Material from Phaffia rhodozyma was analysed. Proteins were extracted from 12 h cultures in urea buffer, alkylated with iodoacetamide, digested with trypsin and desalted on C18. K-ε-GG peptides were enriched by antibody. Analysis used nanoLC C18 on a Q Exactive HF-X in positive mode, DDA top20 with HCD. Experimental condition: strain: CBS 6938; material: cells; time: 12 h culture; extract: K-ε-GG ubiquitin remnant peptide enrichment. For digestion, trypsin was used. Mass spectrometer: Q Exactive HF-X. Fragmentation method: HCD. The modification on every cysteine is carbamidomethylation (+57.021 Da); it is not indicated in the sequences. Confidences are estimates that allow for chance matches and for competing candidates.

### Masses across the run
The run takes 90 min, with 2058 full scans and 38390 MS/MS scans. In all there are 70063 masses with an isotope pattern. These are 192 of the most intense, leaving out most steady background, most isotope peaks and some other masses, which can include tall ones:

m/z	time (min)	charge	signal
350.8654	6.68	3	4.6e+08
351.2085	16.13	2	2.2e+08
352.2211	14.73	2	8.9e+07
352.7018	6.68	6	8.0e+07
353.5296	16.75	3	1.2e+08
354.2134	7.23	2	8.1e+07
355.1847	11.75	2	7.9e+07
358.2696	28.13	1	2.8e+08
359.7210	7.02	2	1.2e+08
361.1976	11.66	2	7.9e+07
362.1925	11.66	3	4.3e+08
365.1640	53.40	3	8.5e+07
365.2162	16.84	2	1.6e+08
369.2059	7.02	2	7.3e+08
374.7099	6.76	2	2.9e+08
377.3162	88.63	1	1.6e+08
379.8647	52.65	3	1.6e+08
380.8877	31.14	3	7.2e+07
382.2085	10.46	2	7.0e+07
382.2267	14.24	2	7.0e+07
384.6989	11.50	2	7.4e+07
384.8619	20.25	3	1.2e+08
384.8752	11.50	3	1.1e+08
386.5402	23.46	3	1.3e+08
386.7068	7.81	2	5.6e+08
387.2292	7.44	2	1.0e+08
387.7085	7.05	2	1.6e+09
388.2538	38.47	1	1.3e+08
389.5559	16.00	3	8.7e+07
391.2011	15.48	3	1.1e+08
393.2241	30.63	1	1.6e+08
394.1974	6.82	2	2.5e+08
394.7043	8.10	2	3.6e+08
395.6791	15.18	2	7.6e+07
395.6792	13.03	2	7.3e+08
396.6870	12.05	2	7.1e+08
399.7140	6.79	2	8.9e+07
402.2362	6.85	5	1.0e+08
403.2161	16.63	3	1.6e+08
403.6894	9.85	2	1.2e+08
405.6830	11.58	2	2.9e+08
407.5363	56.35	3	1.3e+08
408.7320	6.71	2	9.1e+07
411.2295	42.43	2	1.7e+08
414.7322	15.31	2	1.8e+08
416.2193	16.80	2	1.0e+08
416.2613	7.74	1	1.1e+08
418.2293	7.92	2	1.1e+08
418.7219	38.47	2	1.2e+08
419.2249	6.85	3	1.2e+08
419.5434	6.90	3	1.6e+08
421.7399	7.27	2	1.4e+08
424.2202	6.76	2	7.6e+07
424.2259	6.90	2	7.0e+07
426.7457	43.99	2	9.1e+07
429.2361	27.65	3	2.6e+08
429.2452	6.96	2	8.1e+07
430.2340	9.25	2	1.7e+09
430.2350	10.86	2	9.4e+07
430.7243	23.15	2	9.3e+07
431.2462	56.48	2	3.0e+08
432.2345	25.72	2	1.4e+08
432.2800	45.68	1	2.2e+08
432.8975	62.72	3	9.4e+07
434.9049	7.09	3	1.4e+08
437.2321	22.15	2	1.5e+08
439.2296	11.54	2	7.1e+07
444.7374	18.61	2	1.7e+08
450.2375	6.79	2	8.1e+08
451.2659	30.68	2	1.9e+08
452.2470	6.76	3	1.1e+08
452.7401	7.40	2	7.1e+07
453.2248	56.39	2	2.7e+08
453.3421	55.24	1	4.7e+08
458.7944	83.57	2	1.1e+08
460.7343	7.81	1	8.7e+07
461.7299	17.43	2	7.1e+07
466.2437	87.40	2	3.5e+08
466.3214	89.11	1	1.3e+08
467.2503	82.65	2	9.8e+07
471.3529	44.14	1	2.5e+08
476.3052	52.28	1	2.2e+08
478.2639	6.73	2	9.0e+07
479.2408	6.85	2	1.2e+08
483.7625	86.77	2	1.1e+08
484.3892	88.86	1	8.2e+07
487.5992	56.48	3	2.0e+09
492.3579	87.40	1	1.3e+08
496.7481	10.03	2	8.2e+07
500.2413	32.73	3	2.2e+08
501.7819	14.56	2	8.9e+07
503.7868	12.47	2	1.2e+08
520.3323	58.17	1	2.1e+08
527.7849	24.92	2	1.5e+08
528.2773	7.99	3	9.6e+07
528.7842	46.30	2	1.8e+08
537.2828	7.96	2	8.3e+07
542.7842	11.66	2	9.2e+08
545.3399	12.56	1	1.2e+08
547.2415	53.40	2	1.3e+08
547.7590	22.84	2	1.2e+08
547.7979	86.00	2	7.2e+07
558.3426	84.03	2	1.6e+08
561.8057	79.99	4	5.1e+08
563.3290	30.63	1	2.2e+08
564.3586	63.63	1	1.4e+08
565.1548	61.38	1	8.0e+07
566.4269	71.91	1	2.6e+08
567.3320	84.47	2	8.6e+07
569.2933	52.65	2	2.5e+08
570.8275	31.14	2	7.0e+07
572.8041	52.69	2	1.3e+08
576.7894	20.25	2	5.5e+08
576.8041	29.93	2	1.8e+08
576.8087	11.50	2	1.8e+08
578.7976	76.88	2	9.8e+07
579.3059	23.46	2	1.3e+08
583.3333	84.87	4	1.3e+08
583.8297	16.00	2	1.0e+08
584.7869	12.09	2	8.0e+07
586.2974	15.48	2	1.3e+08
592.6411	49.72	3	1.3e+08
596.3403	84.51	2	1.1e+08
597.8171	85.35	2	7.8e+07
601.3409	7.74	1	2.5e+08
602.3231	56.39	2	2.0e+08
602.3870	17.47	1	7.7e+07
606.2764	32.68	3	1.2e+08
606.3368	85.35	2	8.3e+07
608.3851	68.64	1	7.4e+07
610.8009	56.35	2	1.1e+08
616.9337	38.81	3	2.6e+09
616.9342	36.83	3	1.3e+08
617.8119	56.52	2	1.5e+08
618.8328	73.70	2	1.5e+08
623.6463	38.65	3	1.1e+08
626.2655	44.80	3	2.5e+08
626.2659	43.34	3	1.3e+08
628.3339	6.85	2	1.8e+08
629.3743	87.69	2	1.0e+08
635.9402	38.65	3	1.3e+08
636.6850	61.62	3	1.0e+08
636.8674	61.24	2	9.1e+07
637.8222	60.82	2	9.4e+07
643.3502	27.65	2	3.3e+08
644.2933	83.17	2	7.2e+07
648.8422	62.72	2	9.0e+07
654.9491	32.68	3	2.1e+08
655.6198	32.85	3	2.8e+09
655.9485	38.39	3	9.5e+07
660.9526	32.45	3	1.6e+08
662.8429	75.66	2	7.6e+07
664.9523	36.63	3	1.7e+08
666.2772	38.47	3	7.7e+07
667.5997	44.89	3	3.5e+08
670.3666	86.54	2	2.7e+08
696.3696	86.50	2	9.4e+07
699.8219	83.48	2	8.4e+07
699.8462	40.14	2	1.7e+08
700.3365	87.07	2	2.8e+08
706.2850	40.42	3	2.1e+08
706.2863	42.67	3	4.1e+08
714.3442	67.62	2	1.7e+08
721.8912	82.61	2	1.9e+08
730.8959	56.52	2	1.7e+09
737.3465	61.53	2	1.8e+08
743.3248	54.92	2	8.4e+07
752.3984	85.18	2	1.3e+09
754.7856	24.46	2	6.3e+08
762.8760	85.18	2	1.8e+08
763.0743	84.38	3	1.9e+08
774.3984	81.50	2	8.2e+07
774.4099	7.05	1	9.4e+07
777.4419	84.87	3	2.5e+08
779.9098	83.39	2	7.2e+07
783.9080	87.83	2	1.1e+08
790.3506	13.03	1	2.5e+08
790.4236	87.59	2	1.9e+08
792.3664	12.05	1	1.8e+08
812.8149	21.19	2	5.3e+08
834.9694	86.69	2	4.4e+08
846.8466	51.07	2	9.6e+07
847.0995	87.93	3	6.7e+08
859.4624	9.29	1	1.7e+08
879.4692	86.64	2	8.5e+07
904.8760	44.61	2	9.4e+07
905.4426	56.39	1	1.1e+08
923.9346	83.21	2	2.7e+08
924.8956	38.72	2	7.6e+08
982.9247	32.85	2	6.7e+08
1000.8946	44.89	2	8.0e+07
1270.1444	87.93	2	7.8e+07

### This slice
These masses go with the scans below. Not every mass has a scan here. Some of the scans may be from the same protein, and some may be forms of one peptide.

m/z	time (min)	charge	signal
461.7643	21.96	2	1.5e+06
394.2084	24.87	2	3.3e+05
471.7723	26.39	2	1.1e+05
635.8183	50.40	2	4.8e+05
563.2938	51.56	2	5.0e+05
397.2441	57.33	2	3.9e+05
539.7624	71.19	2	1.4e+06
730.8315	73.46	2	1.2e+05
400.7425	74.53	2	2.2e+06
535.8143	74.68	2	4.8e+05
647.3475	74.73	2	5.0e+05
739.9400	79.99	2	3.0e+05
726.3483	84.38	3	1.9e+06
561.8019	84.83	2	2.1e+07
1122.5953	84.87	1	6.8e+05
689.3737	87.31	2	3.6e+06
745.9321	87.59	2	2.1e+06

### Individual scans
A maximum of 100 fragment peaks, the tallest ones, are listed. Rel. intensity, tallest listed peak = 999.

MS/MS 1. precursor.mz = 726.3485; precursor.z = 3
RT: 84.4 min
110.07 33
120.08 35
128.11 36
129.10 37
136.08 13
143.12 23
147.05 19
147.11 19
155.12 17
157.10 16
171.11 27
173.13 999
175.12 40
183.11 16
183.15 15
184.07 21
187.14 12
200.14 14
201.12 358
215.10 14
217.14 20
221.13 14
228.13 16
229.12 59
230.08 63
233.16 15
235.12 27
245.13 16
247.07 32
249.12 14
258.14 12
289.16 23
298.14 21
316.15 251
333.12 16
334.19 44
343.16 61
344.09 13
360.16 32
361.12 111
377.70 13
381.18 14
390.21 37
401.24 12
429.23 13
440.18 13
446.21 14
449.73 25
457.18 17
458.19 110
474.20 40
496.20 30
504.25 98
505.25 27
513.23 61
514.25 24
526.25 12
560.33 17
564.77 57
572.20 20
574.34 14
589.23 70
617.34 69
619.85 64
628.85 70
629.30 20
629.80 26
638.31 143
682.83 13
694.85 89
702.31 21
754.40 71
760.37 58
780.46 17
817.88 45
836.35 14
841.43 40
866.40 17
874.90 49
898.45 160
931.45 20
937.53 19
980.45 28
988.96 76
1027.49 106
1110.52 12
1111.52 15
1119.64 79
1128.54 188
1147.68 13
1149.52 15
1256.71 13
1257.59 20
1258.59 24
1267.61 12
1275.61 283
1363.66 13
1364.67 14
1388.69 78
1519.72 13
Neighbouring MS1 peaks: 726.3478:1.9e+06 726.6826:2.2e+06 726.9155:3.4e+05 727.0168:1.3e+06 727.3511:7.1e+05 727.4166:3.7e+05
Proposed peptides:
* TVDLNDMIFTEGSHLNTNR (near certain, 99%)
Protein: RNA helicase (A0A0F7SVN7, Phaffia rhodozyma)
Identified fragments:
y1: 175.12
y2: 289.16
y3: 390.21
y4: 504.25
y5: 617.34
y6: 754.40
y6^2: 377.70
y7: 841.43
y8: 898.45
y8^2: 449.73
y9: 1027.49
y9^2: 514.25
y10: 1128.54
y10^2: 564.77
y11: 1275.61
y11^2: 638.31
y12: 1388.69
y12^2: 694.85
y13: 1519.72
y13^2: 760.37
y14^2: 817.88
y15^2: 874.90
y16^2: 931.45
y17^2: 988.96
b2: 201.12
b3: 316.15
b4: 429.23
y9-H2O^2: 505.25
y10-H2O: 1110.52
y10-NH3: 1111.52
y11-H2O: 1257.59
y11-NH3: 1258.59
y11-H2O^2: 629.30
y15-NH3^2: 866.40
y17-NH3^2: 980.45
b2-H2O: 183.11
b3-H2O: 298.14
b5-NH3: 526.25
a2: 173.13
a4: 401.24
LN-CO internal: 200.14
VD internal: 215.10
MI-CO internal: 217.14
FT-CO internal: 221.13
LN internal: 228.13
DL internal: 229.12
ND internal: 230.08
MI internal: 245.13
DM internal: 247.07
FT internal: 249.12
DLN internal: 343.16
DMI internal: 360.16
NDM internal: 361.12
DLND internal: 458.19
LNDM internal: 474.20
imm. H: 110.07
imm. F: 120.08
y11-H2O^2 M+1: 629.80

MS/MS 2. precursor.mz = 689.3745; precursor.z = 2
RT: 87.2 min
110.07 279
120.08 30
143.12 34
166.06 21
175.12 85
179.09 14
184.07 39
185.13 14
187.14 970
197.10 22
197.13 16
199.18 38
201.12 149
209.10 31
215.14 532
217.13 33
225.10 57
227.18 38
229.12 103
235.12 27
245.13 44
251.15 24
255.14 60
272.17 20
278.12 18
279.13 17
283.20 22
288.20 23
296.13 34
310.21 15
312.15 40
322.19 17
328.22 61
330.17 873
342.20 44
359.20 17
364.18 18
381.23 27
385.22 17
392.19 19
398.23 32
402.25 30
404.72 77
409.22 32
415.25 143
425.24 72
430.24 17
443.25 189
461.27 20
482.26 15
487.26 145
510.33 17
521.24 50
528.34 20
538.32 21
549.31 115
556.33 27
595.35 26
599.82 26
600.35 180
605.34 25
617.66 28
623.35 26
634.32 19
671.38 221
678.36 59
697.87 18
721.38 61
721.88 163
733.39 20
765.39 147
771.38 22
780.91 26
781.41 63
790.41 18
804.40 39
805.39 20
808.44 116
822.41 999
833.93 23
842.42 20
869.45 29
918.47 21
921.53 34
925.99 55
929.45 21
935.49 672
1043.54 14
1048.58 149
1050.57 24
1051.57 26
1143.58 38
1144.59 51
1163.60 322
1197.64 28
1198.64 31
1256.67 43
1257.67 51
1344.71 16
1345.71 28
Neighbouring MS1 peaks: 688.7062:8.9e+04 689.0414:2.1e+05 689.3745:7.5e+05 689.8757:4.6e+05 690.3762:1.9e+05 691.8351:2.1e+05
Proposed peptides:
* TLDILGSEFNLR (near certain, 99%)
Protein: RNA helicase (A0A0F7SVN7, Phaffia rhodozyma)
Identified fragments:
y1: 175.12
y2: 288.20
y3: 402.25
y4: 549.31
y5: 678.36
y6: 765.39
y7: 822.41
y8: 935.49
y9: 1048.58
y10: 1163.60
b2: 215.14
b3: 330.17
b4: 443.25
b5: 556.33
y3-NH3: 385.22
y7-H2O: 804.40
y7-NH3: 805.39
y8-NH3: 918.47
b2-H2O: 197.13
b3-H2O: 312.15
b4-H2O: 425.24
b5-H2O: 538.32
a2: 187.14
a4: 415.25
a5: 528.34
IL-CO internal: 199.18
LD-CO internal: 201.12
IL internal: 227.18
LD internal: 229.12
LDI internal: 342.20
imm. F: 120.08

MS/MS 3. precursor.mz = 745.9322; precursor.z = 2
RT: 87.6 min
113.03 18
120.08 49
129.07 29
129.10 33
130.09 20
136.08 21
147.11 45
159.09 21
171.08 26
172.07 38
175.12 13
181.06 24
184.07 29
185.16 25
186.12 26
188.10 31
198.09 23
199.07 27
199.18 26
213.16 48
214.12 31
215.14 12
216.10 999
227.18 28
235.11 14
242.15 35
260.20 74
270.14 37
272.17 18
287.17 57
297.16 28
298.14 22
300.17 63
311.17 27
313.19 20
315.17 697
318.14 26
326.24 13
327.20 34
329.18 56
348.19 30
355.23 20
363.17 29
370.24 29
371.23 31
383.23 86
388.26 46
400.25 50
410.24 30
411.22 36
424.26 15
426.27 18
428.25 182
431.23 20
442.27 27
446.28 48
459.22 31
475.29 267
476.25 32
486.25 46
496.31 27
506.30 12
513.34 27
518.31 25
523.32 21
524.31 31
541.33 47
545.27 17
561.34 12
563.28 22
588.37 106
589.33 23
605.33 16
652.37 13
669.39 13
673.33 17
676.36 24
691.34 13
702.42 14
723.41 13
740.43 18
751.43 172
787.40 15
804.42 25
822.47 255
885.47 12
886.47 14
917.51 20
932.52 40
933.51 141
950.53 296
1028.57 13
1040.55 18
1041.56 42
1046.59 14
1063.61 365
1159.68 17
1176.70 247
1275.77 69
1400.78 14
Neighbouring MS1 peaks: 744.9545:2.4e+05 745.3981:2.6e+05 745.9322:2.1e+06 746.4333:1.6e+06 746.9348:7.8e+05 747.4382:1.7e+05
Proposed peptides:
* TNVLLQAYISQLK (near certain, 99%)
Protein: RNA helicase (A0A0F7SVN7, Phaffia rhodozyma)
Identified fragments:
y1: 147.11
y2: 260.20
y3: 388.26
y4: 475.29
y5: 588.37
y6: 751.43
y7: 822.47
y8: 950.53
y9: 1063.61
y10: 1176.70
y11: 1275.77
b2: 216.10
b3: 315.17
b4: 428.25
b5: 541.33
b6: 669.39
b7: 740.43
y1-H2O: 129.10
y1-NH3: 130.09
y3-H2O: 370.24
y3-NH3: 371.23
y8-H2O: 932.52
y8-NH3: 933.51
y9-NH3: 1046.59
y10-NH3: 1159.68
b2-H2O: 198.09
b2-NH3: 199.07
b3-H2O: 297.16
b3-NH3: 298.14
b4-H2O: 410.24
b4-NH3: 411.22
b5-H2O: 523.32
b5-NH3: 524.31
b6-NH3: 652.37
b7-NH3: 723.41
b8-NH3: 886.47
a2: 188.10
a3: 287.17
a4: 400.25
a5: 513.34
VL-CO internal: 185.16
NV-CO internal: 186.12
LL-CO internal: 199.18
VL internal: 213.16
NV internal: 214.12
LL internal: 227.18
AY internal: 235.11
LQ internal: 242.15
ISQ-H2O internal: 311.17
LQA internal: 313.19
VLL internal: 326.24
NVL internal: 327.20
ISQ internal: 329.18
AYI internal: 348.19
LLQ internal: 355.23
QAY internal: 363.17
LLQA internal: 426.27
ISQL internal: 442.27
LQAY internal: 476.25
imm. Y: 136.08

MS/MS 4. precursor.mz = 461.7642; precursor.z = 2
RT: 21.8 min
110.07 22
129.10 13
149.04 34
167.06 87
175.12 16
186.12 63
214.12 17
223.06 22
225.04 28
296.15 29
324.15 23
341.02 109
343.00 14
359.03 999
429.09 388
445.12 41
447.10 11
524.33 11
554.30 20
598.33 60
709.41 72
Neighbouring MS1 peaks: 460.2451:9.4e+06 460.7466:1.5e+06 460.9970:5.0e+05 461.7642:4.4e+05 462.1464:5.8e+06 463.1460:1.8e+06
Proposed peptides:
* NVGQLVHR (very likely, 90%)
Protein: RNA helicase (A0A0F7SVN7, Phaffia rhodozyma)
Identified fragments:
y1: 175.12
y4: 524.33
y6: 709.41
b2: 214.12
a2: 186.12
imm. H: 110.07

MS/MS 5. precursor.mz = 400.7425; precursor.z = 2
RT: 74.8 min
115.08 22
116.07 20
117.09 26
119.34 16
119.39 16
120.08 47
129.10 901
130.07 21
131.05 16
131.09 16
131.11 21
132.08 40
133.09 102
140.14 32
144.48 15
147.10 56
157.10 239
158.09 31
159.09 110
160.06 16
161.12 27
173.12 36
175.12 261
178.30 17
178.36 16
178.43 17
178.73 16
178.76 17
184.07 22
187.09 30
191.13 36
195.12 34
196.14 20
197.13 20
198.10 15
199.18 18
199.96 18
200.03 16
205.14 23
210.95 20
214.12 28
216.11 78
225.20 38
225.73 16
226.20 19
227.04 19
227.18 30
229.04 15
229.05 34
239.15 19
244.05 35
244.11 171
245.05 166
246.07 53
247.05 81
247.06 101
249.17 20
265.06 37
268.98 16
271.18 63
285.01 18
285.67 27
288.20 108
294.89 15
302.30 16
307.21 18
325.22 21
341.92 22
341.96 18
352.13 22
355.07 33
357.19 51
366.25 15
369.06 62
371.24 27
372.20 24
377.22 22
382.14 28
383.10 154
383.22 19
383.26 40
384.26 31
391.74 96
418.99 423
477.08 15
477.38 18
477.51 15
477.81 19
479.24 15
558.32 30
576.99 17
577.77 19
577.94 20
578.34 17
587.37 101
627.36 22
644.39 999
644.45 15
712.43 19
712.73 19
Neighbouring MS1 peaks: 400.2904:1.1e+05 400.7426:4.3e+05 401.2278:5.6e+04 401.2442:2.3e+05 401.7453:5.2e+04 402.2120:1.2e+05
Proposed peptides: no confident match

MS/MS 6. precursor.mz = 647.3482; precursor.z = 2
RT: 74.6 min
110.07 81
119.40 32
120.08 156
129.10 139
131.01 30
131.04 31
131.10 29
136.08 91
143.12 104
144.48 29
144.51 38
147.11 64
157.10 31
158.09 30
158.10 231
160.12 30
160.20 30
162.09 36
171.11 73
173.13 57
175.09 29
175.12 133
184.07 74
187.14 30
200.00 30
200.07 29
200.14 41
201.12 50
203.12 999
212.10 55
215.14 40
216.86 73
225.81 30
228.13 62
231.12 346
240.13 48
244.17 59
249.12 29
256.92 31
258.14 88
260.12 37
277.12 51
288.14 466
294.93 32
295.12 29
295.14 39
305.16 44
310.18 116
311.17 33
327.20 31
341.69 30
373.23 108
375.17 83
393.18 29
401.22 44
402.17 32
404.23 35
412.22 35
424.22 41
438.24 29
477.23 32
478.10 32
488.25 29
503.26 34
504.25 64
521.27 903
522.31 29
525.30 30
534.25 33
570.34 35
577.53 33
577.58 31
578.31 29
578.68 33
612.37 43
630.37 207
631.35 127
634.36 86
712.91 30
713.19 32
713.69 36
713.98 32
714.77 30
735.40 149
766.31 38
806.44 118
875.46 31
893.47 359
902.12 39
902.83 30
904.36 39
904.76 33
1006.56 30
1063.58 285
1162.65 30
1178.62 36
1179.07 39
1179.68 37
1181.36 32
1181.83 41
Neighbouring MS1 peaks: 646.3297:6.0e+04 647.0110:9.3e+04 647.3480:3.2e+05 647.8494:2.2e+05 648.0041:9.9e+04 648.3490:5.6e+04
Proposed peptides:
* MVGLSATLPNYK (near certain, 99%)
Protein: RNA helicase (A0A0F7SVN7, Phaffia rhodozyma)
Identified fragments:
y1: 147.11
y2: 310.18
y3: 424.22
y4: 521.27
y5: 634.36
y6: 735.40
y7: 806.44
y8: 893.47
y9: 1006.56
y10: 1063.58
y11: 1162.65
b2: 231.12
b3: 288.14
b4: 401.22
b5: 488.25
y1-H2O: 129.10
y4-H2O: 503.26
y4-NH3: 504.25
y8-H2O: 875.46
y8-H2O^2: 438.24
a2: 203.12
a4: 373.23
GL-CO internal: 143.12
VG internal: 157.10
GL internal: 171.11
LS-CO internal: 173.13
TL-CO internal: 187.14
LS internal: 201.12
PN internal: 212.10
TL internal: 215.14
GLS-H2O internal: 240.13
GLS internal: 258.14
SAT internal: 260.12
PNY internal: 375.17
imm. Y: 136.08

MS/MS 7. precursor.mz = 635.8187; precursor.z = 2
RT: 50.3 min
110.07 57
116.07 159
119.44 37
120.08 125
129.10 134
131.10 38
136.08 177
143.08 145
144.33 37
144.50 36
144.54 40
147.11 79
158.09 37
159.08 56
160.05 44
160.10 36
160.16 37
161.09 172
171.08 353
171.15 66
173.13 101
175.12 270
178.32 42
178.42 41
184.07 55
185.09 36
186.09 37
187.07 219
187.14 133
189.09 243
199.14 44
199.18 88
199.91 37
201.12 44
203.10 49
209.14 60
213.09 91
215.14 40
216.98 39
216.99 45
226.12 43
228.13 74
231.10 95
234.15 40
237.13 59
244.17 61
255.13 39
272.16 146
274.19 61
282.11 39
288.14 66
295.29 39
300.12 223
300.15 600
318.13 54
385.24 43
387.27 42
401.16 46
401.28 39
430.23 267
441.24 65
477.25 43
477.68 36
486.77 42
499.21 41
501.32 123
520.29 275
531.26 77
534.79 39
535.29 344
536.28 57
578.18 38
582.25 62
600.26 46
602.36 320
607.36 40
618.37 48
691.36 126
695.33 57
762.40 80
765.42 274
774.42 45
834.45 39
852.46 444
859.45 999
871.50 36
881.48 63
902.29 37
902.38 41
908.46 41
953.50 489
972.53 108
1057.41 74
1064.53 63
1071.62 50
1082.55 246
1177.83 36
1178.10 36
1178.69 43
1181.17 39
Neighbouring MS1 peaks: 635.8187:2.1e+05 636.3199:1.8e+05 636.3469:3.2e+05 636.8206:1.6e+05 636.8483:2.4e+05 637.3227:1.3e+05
Proposed peptides:
* STETSYTNLVR (near certain, 99%)
Protein: RNA helicase (A0A0F7SVN7, Phaffia rhodozyma)
Identified fragments:
y1: 175.12
y2: 274.19
y3: 387.27
y4: 501.32
y5: 602.36
y6: 765.42
y7: 852.46
y8: 953.50
y8^2: 477.25
y9: 1082.55
b2: 189.09
b3: 318.13
y1-NH3: 158.09
y7-H2O: 834.45
y9-H2O: 1064.53
b2-H2O: 171.08
b3-H2O: 300.12
b4-H2O: 401.16
a2: 161.09
imm. Y: 136.08

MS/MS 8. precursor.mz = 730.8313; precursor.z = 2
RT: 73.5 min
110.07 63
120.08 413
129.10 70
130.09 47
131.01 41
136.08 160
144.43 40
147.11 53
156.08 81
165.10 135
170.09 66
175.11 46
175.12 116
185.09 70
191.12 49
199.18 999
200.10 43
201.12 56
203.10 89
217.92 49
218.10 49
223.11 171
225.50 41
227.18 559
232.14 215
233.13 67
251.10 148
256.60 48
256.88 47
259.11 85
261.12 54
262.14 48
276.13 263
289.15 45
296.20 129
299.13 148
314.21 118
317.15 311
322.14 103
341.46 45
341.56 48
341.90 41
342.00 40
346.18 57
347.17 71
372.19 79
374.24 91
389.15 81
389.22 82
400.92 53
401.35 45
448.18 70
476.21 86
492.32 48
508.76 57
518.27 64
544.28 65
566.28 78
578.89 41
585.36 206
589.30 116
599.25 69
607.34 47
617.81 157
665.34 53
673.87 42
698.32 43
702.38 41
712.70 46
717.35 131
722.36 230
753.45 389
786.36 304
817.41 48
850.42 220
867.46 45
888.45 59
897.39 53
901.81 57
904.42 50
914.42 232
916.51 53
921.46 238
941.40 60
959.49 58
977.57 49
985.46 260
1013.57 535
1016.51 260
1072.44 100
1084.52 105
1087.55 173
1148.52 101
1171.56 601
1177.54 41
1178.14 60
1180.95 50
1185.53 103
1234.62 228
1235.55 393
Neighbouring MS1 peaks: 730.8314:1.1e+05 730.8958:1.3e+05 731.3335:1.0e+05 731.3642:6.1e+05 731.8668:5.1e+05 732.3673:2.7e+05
Proposed peptides:
* FQIMNEVCYEK (very likely, 90%)
Protein: RNA helicase (A0A0F7SVN7, Phaffia rhodozyma)
Identified fragments:
y1: 147.11
y4: 599.25
y5: 698.32
y7: 941.40
y8: 1072.44
b2: 276.13
b3: 389.22
y1-H2O: 129.10
y1-NH3: 130.09
b2-NH3: 259.11
b3-NH3: 372.19
imm. F: 120.08
imm. Y: 136.08

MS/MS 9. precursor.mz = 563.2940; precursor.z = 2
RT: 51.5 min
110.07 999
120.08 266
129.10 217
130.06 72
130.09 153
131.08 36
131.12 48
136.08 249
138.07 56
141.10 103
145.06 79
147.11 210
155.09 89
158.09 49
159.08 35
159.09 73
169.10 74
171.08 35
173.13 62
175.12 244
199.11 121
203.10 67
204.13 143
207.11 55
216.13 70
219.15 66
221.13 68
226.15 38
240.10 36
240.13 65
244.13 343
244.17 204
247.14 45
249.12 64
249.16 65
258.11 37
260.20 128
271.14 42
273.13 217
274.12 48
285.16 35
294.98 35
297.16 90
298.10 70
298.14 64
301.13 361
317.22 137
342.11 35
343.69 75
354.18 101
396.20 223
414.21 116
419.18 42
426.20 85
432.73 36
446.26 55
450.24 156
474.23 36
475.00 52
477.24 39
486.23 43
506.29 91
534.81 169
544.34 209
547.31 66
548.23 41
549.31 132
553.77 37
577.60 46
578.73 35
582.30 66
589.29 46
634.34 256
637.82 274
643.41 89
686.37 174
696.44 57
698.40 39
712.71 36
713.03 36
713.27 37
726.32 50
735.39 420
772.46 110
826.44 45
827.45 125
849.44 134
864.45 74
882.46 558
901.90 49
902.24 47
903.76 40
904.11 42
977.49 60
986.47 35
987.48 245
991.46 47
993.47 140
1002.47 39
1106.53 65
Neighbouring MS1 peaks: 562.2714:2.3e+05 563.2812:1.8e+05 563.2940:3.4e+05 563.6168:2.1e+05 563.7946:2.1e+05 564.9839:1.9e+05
Proposed peptides:
* SGVFTSTELGK (near certain, 99%)
Protein: RNA helicase (A0A0F7SVN7, Phaffia rhodozyma)
Identified fragments:
y1: 147.11
y2: 204.13
y3: 317.22
y4: 446.26
y5: 547.31
y6: 634.34
y7: 735.39
y8: 882.46
b2: 145.06
b3: 244.13
y1-H2O: 129.10
y1-NH3: 130.09
y8-H2O: 864.45
y8-H2O^2: 432.73
b5-H2O: 474.23
a3: 216.13
TSTE internal: 419.18
imm. F: 120.08
Apparently also in the isolation window: HYIPAEQYHVFQR/3 at m/z 563.28, with y1 175.12, b2 301.13, b3 414.21, y3 450.24, y4 549.31, y5 686.37, y6 849.44, y7 977.49, b8 1002.47, y8 1106.53

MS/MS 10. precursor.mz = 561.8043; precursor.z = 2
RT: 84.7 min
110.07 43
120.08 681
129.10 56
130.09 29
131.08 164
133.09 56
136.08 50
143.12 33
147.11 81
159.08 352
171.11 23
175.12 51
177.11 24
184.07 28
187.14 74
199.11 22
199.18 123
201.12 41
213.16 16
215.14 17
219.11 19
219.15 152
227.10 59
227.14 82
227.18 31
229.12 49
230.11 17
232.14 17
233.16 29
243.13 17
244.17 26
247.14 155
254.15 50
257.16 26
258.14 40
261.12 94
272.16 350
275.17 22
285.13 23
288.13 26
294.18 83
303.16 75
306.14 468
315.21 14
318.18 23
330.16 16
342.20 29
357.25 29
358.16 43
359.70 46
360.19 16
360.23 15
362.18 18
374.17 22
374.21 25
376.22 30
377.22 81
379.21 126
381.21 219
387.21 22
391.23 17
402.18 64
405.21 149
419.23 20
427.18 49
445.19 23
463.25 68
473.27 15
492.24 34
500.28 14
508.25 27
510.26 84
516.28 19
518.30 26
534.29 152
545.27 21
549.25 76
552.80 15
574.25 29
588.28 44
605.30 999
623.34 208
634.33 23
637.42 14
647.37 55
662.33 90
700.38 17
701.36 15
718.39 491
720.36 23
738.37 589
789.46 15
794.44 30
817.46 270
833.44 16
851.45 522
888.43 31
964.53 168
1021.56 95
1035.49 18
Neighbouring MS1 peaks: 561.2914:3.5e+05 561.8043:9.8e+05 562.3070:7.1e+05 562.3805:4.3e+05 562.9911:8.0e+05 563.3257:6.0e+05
Proposed peptides:
* TGLIDLESFK (near certain, 99%)
Protein: RNA helicase (A0A0F7SVN7, Phaffia rhodozyma)
Identified fragments:
y1: 147.11
y2: 294.18
y3: 381.21
y4: 510.26
y5: 623.34
y6: 738.37
y7: 851.45
y8: 964.53
y9: 1021.56
b2: 159.08
b3: 272.16
b5: 500.28
y1-H2O: 129.10
y1-NH3: 130.09
y4-H2O: 492.24
y6-H2O: 720.36
y7-H2O: 833.44
b3-H2O: 254.15
a2: 131.08
a3: 244.17
precursor-H2O^2: 552.80
GL-CO internal: 143.12
GL internal: 171.11
LI-CO internal: 199.18
ID-CO internal: 201.12
LE-CO internal: 215.14
LI internal: 227.18
ID internal: 229.12
LE internal: 243.13
LES internal: 330.16
LID internal: 342.20
DLE internal: 358.16
DLES internal: 445.19
imm. F: 120.08

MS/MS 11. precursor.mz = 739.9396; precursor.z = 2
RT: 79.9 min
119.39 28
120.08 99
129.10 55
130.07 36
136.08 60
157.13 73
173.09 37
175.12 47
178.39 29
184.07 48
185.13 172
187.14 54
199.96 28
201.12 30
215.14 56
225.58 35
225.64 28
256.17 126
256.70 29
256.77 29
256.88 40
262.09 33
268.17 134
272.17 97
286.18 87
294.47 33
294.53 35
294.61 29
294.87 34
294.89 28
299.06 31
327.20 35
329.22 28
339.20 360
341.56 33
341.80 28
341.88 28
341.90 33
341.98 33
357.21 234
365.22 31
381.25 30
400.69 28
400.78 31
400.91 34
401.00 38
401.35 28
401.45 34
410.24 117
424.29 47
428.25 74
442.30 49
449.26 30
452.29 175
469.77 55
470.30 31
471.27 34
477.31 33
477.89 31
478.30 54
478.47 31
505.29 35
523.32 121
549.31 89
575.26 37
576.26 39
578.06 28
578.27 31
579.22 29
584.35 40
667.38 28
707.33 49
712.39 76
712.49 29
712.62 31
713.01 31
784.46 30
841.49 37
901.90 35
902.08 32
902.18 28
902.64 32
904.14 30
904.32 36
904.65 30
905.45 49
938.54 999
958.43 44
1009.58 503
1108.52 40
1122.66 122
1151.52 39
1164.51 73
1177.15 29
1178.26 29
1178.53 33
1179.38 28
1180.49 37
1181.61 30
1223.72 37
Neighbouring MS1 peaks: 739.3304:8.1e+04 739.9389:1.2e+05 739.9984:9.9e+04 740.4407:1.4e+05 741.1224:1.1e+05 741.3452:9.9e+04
Proposed peptides:
* ALATIAPGSLIAQPR (near certain, 99%)
Protein: RNA helicase (A0A0F7SVN7, Phaffia rhodozyma)
Identified fragments:
y1: 175.12
y2: 272.17
y4: 471.27
y5: 584.35
y7: 784.46
y8: 841.49
y9: 938.54
y9^2: 469.77
y10: 1009.58
y10^2: 505.29
y11: 1122.66
y12: 1223.72
b2: 185.13
b3: 256.17
b4: 357.21
b5: 470.30
b4-H2O: 339.20
b5-H2O: 452.29
b6-H2O: 523.32
a2: 157.13
a4: 329.22
a5: 442.30
AT internal: 173.09
TI-CO internal: 187.14
SL internal: 201.12
TI internal: 215.14
LAT-H2O internal: 268.17
LAT internal: 286.18
IAQP internal: 410.24

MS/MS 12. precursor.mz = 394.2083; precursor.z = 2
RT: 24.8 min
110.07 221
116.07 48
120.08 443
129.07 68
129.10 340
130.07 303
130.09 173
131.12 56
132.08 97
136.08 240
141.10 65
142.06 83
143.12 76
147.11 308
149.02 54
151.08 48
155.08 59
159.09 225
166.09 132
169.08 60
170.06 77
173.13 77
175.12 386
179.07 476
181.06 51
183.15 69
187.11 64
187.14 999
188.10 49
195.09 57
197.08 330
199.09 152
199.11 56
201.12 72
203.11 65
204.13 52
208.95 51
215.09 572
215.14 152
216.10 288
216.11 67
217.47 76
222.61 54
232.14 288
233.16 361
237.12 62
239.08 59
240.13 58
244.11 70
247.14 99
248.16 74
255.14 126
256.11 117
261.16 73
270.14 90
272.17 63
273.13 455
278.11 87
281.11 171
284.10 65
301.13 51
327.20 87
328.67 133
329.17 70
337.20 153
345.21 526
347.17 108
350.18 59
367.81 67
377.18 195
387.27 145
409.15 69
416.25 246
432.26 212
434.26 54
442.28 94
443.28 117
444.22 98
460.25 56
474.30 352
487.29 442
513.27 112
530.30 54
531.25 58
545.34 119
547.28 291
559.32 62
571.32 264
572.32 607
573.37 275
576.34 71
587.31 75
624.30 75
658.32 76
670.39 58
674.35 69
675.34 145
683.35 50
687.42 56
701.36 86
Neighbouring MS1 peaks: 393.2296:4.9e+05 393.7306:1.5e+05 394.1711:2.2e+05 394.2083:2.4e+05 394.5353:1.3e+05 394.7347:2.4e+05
Proposed peptides:
* NWAAPTK (near certain, 99%)
Protein: RNA helicase (A0A0F7SVN7, Phaffia rhodozyma)
Identified fragments:
y1: 147.11
y2: 248.16
y3: 345.21
y4: 416.25
y5: 487.29
b2: 301.13
y1-H2O: 129.10
y1-NH3: 130.09
y3-H2O: 327.20
y6-NH3^2: 328.67
b2-NH3: 284.10
a2: 273.13
imm. W: 159.09

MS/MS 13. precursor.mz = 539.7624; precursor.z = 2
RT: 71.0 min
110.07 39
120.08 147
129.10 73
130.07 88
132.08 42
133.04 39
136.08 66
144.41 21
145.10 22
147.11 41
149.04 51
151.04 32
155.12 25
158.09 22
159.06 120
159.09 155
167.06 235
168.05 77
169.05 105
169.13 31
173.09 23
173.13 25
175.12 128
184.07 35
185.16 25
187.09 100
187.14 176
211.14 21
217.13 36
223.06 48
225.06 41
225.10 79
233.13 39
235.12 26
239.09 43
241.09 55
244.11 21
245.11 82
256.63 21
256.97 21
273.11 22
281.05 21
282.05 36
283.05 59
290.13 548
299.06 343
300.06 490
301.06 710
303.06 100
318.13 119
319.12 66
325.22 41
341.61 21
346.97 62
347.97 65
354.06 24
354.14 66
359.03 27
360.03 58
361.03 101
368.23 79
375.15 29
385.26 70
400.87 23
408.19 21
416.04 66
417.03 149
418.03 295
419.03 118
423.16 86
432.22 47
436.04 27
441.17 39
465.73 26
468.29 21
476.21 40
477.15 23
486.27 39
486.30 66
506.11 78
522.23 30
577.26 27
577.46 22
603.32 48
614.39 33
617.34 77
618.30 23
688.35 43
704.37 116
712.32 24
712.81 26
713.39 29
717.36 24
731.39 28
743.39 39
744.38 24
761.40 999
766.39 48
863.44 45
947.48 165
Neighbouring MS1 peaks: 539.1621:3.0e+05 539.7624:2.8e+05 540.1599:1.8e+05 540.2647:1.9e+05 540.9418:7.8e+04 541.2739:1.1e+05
Proposed peptides:
* MWGSMTPLR (near certain, 99%)
Protein: RNA helicase (A0A0F7SVN7, Phaffia rhodozyma)
Identified fragments:
y1: 175.12
y3: 385.26
y4: 486.30
y5: 617.34
y6: 704.37
y7: 761.40
y8: 947.48
b2: 318.13
b3: 375.15
y1-NH3: 158.09
y3-NH3: 368.23
y4-H2O: 468.29
y7-H2O: 743.39
y8-NH3^2: 465.73
a2: 290.13
imm. W: 159.09

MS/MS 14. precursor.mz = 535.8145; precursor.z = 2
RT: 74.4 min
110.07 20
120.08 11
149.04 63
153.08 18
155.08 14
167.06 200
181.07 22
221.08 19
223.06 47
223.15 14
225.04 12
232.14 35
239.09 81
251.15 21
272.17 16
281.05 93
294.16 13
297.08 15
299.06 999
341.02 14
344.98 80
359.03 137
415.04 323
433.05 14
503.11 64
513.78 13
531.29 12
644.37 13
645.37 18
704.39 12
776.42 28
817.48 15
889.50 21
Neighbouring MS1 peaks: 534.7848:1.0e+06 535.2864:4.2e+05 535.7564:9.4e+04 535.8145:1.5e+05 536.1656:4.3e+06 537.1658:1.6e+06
Proposed peptides:
* GPVLESIISR (very likely, 90%)
Protein: RNA helicase (A0A0F7SVN7, Phaffia rhodozyma)
Identified fragments:
y6: 704.39
y7: 817.48
b2: 155.08

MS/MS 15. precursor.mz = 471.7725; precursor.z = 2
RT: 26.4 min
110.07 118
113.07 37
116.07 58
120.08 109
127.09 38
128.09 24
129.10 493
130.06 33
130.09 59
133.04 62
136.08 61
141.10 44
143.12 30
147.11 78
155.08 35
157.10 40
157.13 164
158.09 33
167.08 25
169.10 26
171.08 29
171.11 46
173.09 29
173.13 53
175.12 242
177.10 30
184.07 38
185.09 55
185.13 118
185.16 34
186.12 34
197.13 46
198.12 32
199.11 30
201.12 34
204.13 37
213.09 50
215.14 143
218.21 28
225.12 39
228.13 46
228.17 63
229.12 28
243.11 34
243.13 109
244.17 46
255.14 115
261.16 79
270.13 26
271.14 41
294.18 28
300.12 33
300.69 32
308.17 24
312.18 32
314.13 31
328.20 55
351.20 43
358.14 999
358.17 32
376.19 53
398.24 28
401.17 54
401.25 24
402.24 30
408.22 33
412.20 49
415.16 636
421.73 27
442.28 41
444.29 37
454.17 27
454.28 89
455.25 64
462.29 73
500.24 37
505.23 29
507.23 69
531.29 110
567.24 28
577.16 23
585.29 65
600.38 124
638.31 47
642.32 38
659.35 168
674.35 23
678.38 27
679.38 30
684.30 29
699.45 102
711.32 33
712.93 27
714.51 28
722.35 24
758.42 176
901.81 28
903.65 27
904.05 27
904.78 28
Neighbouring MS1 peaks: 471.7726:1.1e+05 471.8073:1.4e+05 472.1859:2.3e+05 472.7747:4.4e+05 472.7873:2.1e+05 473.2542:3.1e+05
Proposed peptides:
* ALVQEQVR (likely, 80%)
Protein: RNA helicase (A0A0F7SVN7, Phaffia rhodozyma), if the peptide is right
Identified fragments:
y1: 175.12
y3: 402.24
y4: 531.29
y5: 659.35
y6: 758.42
b2: 185.13
y1-NH3: 158.09
y5-NH3: 642.32
a2: 157.13

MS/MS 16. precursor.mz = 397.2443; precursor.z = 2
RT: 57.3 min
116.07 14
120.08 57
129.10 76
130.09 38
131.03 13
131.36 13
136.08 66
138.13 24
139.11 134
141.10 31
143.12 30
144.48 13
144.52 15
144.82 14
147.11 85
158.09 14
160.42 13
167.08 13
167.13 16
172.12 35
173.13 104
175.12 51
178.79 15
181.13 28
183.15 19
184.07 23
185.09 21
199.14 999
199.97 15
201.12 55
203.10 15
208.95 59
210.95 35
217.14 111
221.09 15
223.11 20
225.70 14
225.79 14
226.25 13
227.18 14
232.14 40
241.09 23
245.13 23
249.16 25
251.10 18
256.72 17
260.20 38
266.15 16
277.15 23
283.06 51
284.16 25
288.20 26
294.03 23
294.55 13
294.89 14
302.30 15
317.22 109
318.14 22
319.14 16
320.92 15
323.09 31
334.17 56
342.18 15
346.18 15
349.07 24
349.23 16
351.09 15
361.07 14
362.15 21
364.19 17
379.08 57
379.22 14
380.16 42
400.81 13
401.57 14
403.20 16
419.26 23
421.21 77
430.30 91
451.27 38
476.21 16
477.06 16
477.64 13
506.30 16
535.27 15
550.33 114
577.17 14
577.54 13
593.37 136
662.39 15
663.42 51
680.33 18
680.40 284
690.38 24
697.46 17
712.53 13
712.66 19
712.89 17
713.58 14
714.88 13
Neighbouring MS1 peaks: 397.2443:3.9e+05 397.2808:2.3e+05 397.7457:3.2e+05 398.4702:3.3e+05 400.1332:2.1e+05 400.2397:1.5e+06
Proposed peptides:
* LSYLGIK (very likely, 95%)
Protein: RNA helicase (A0A0F7SVN7, Phaffia rhodozyma)
Identified fragments:
y1: 147.11
y2: 260.20
y3: 317.22
y4: 430.30
y5: 593.37
y6: 680.40
b2: 201.12
b3: 364.19
y1-H2O: 129.10
y1-NH3: 130.09
y6-H2O: 662.39
b3-H2O: 346.18
a2: 173.13
YLG internal: 334.17
SYLG internal: 421.21
imm. Y: 136.08

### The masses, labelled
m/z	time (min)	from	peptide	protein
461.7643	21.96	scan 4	NVGQLVHR	RNA helicase (A0A0F7SVN7)
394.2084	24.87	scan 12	NWAAPTK	RNA helicase (A0A0F7SVN7)
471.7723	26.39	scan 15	ALVQEQVR (uncertain)	RNA helicase (A0A0F7SVN7), if the peptide is right
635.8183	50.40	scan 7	STETSYTNLVR	RNA helicase (A0A0F7SVN7)
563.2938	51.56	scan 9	SGVFTSTELGK	RNA helicase (A0A0F7SVN7)
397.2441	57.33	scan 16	LSYLGIK	RNA helicase (A0A0F7SVN7)
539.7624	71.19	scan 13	MWGSMTPLR	RNA helicase (A0A0F7SVN7)
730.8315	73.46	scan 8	FQIMNEVCYEK	RNA helicase (A0A0F7SVN7)
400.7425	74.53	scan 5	unknown	-
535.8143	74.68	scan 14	GPVLESIISR	RNA helicase (A0A0F7SVN7)
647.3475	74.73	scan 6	MVGLSATLPNYK	RNA helicase (A0A0F7SVN7)
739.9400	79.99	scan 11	ALATIAPGSLIAQPR	RNA helicase (A0A0F7SVN7)
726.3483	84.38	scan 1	TVDLNDMIFTEGSHLNTNR	RNA helicase (A0A0F7SVN7)
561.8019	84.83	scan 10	TGLIDLESFK	RNA helicase (A0A0F7SVN7)
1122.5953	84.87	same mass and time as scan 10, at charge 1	TGLIDLESFK	RNA helicase (A0A0F7SVN7)
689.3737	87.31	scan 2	TLDILGSEFNLR	RNA helicase (A0A0F7SVN7)
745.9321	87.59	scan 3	TNVLLQAYISQLK	RNA helicase (A0A0F7SVN7)

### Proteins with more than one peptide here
- Scans 1, 2, 3, 4, 6, 7, 8, 9, 10, 11, 12, 13, 14 and 16: 14 peptides of RNA helicase (A0A0F7SVN7, Phaffia rhodozyma). These scans cover residues 318-329, 423-437, 439-457, 560-569, 591-597, 632-642, 657-666, 680-691, 733-743, 1008-1018, 1091-1103, 1135-1141, 1154-1162 and 1206-1213 of its 2191 residues. Scan 15 may belong here too.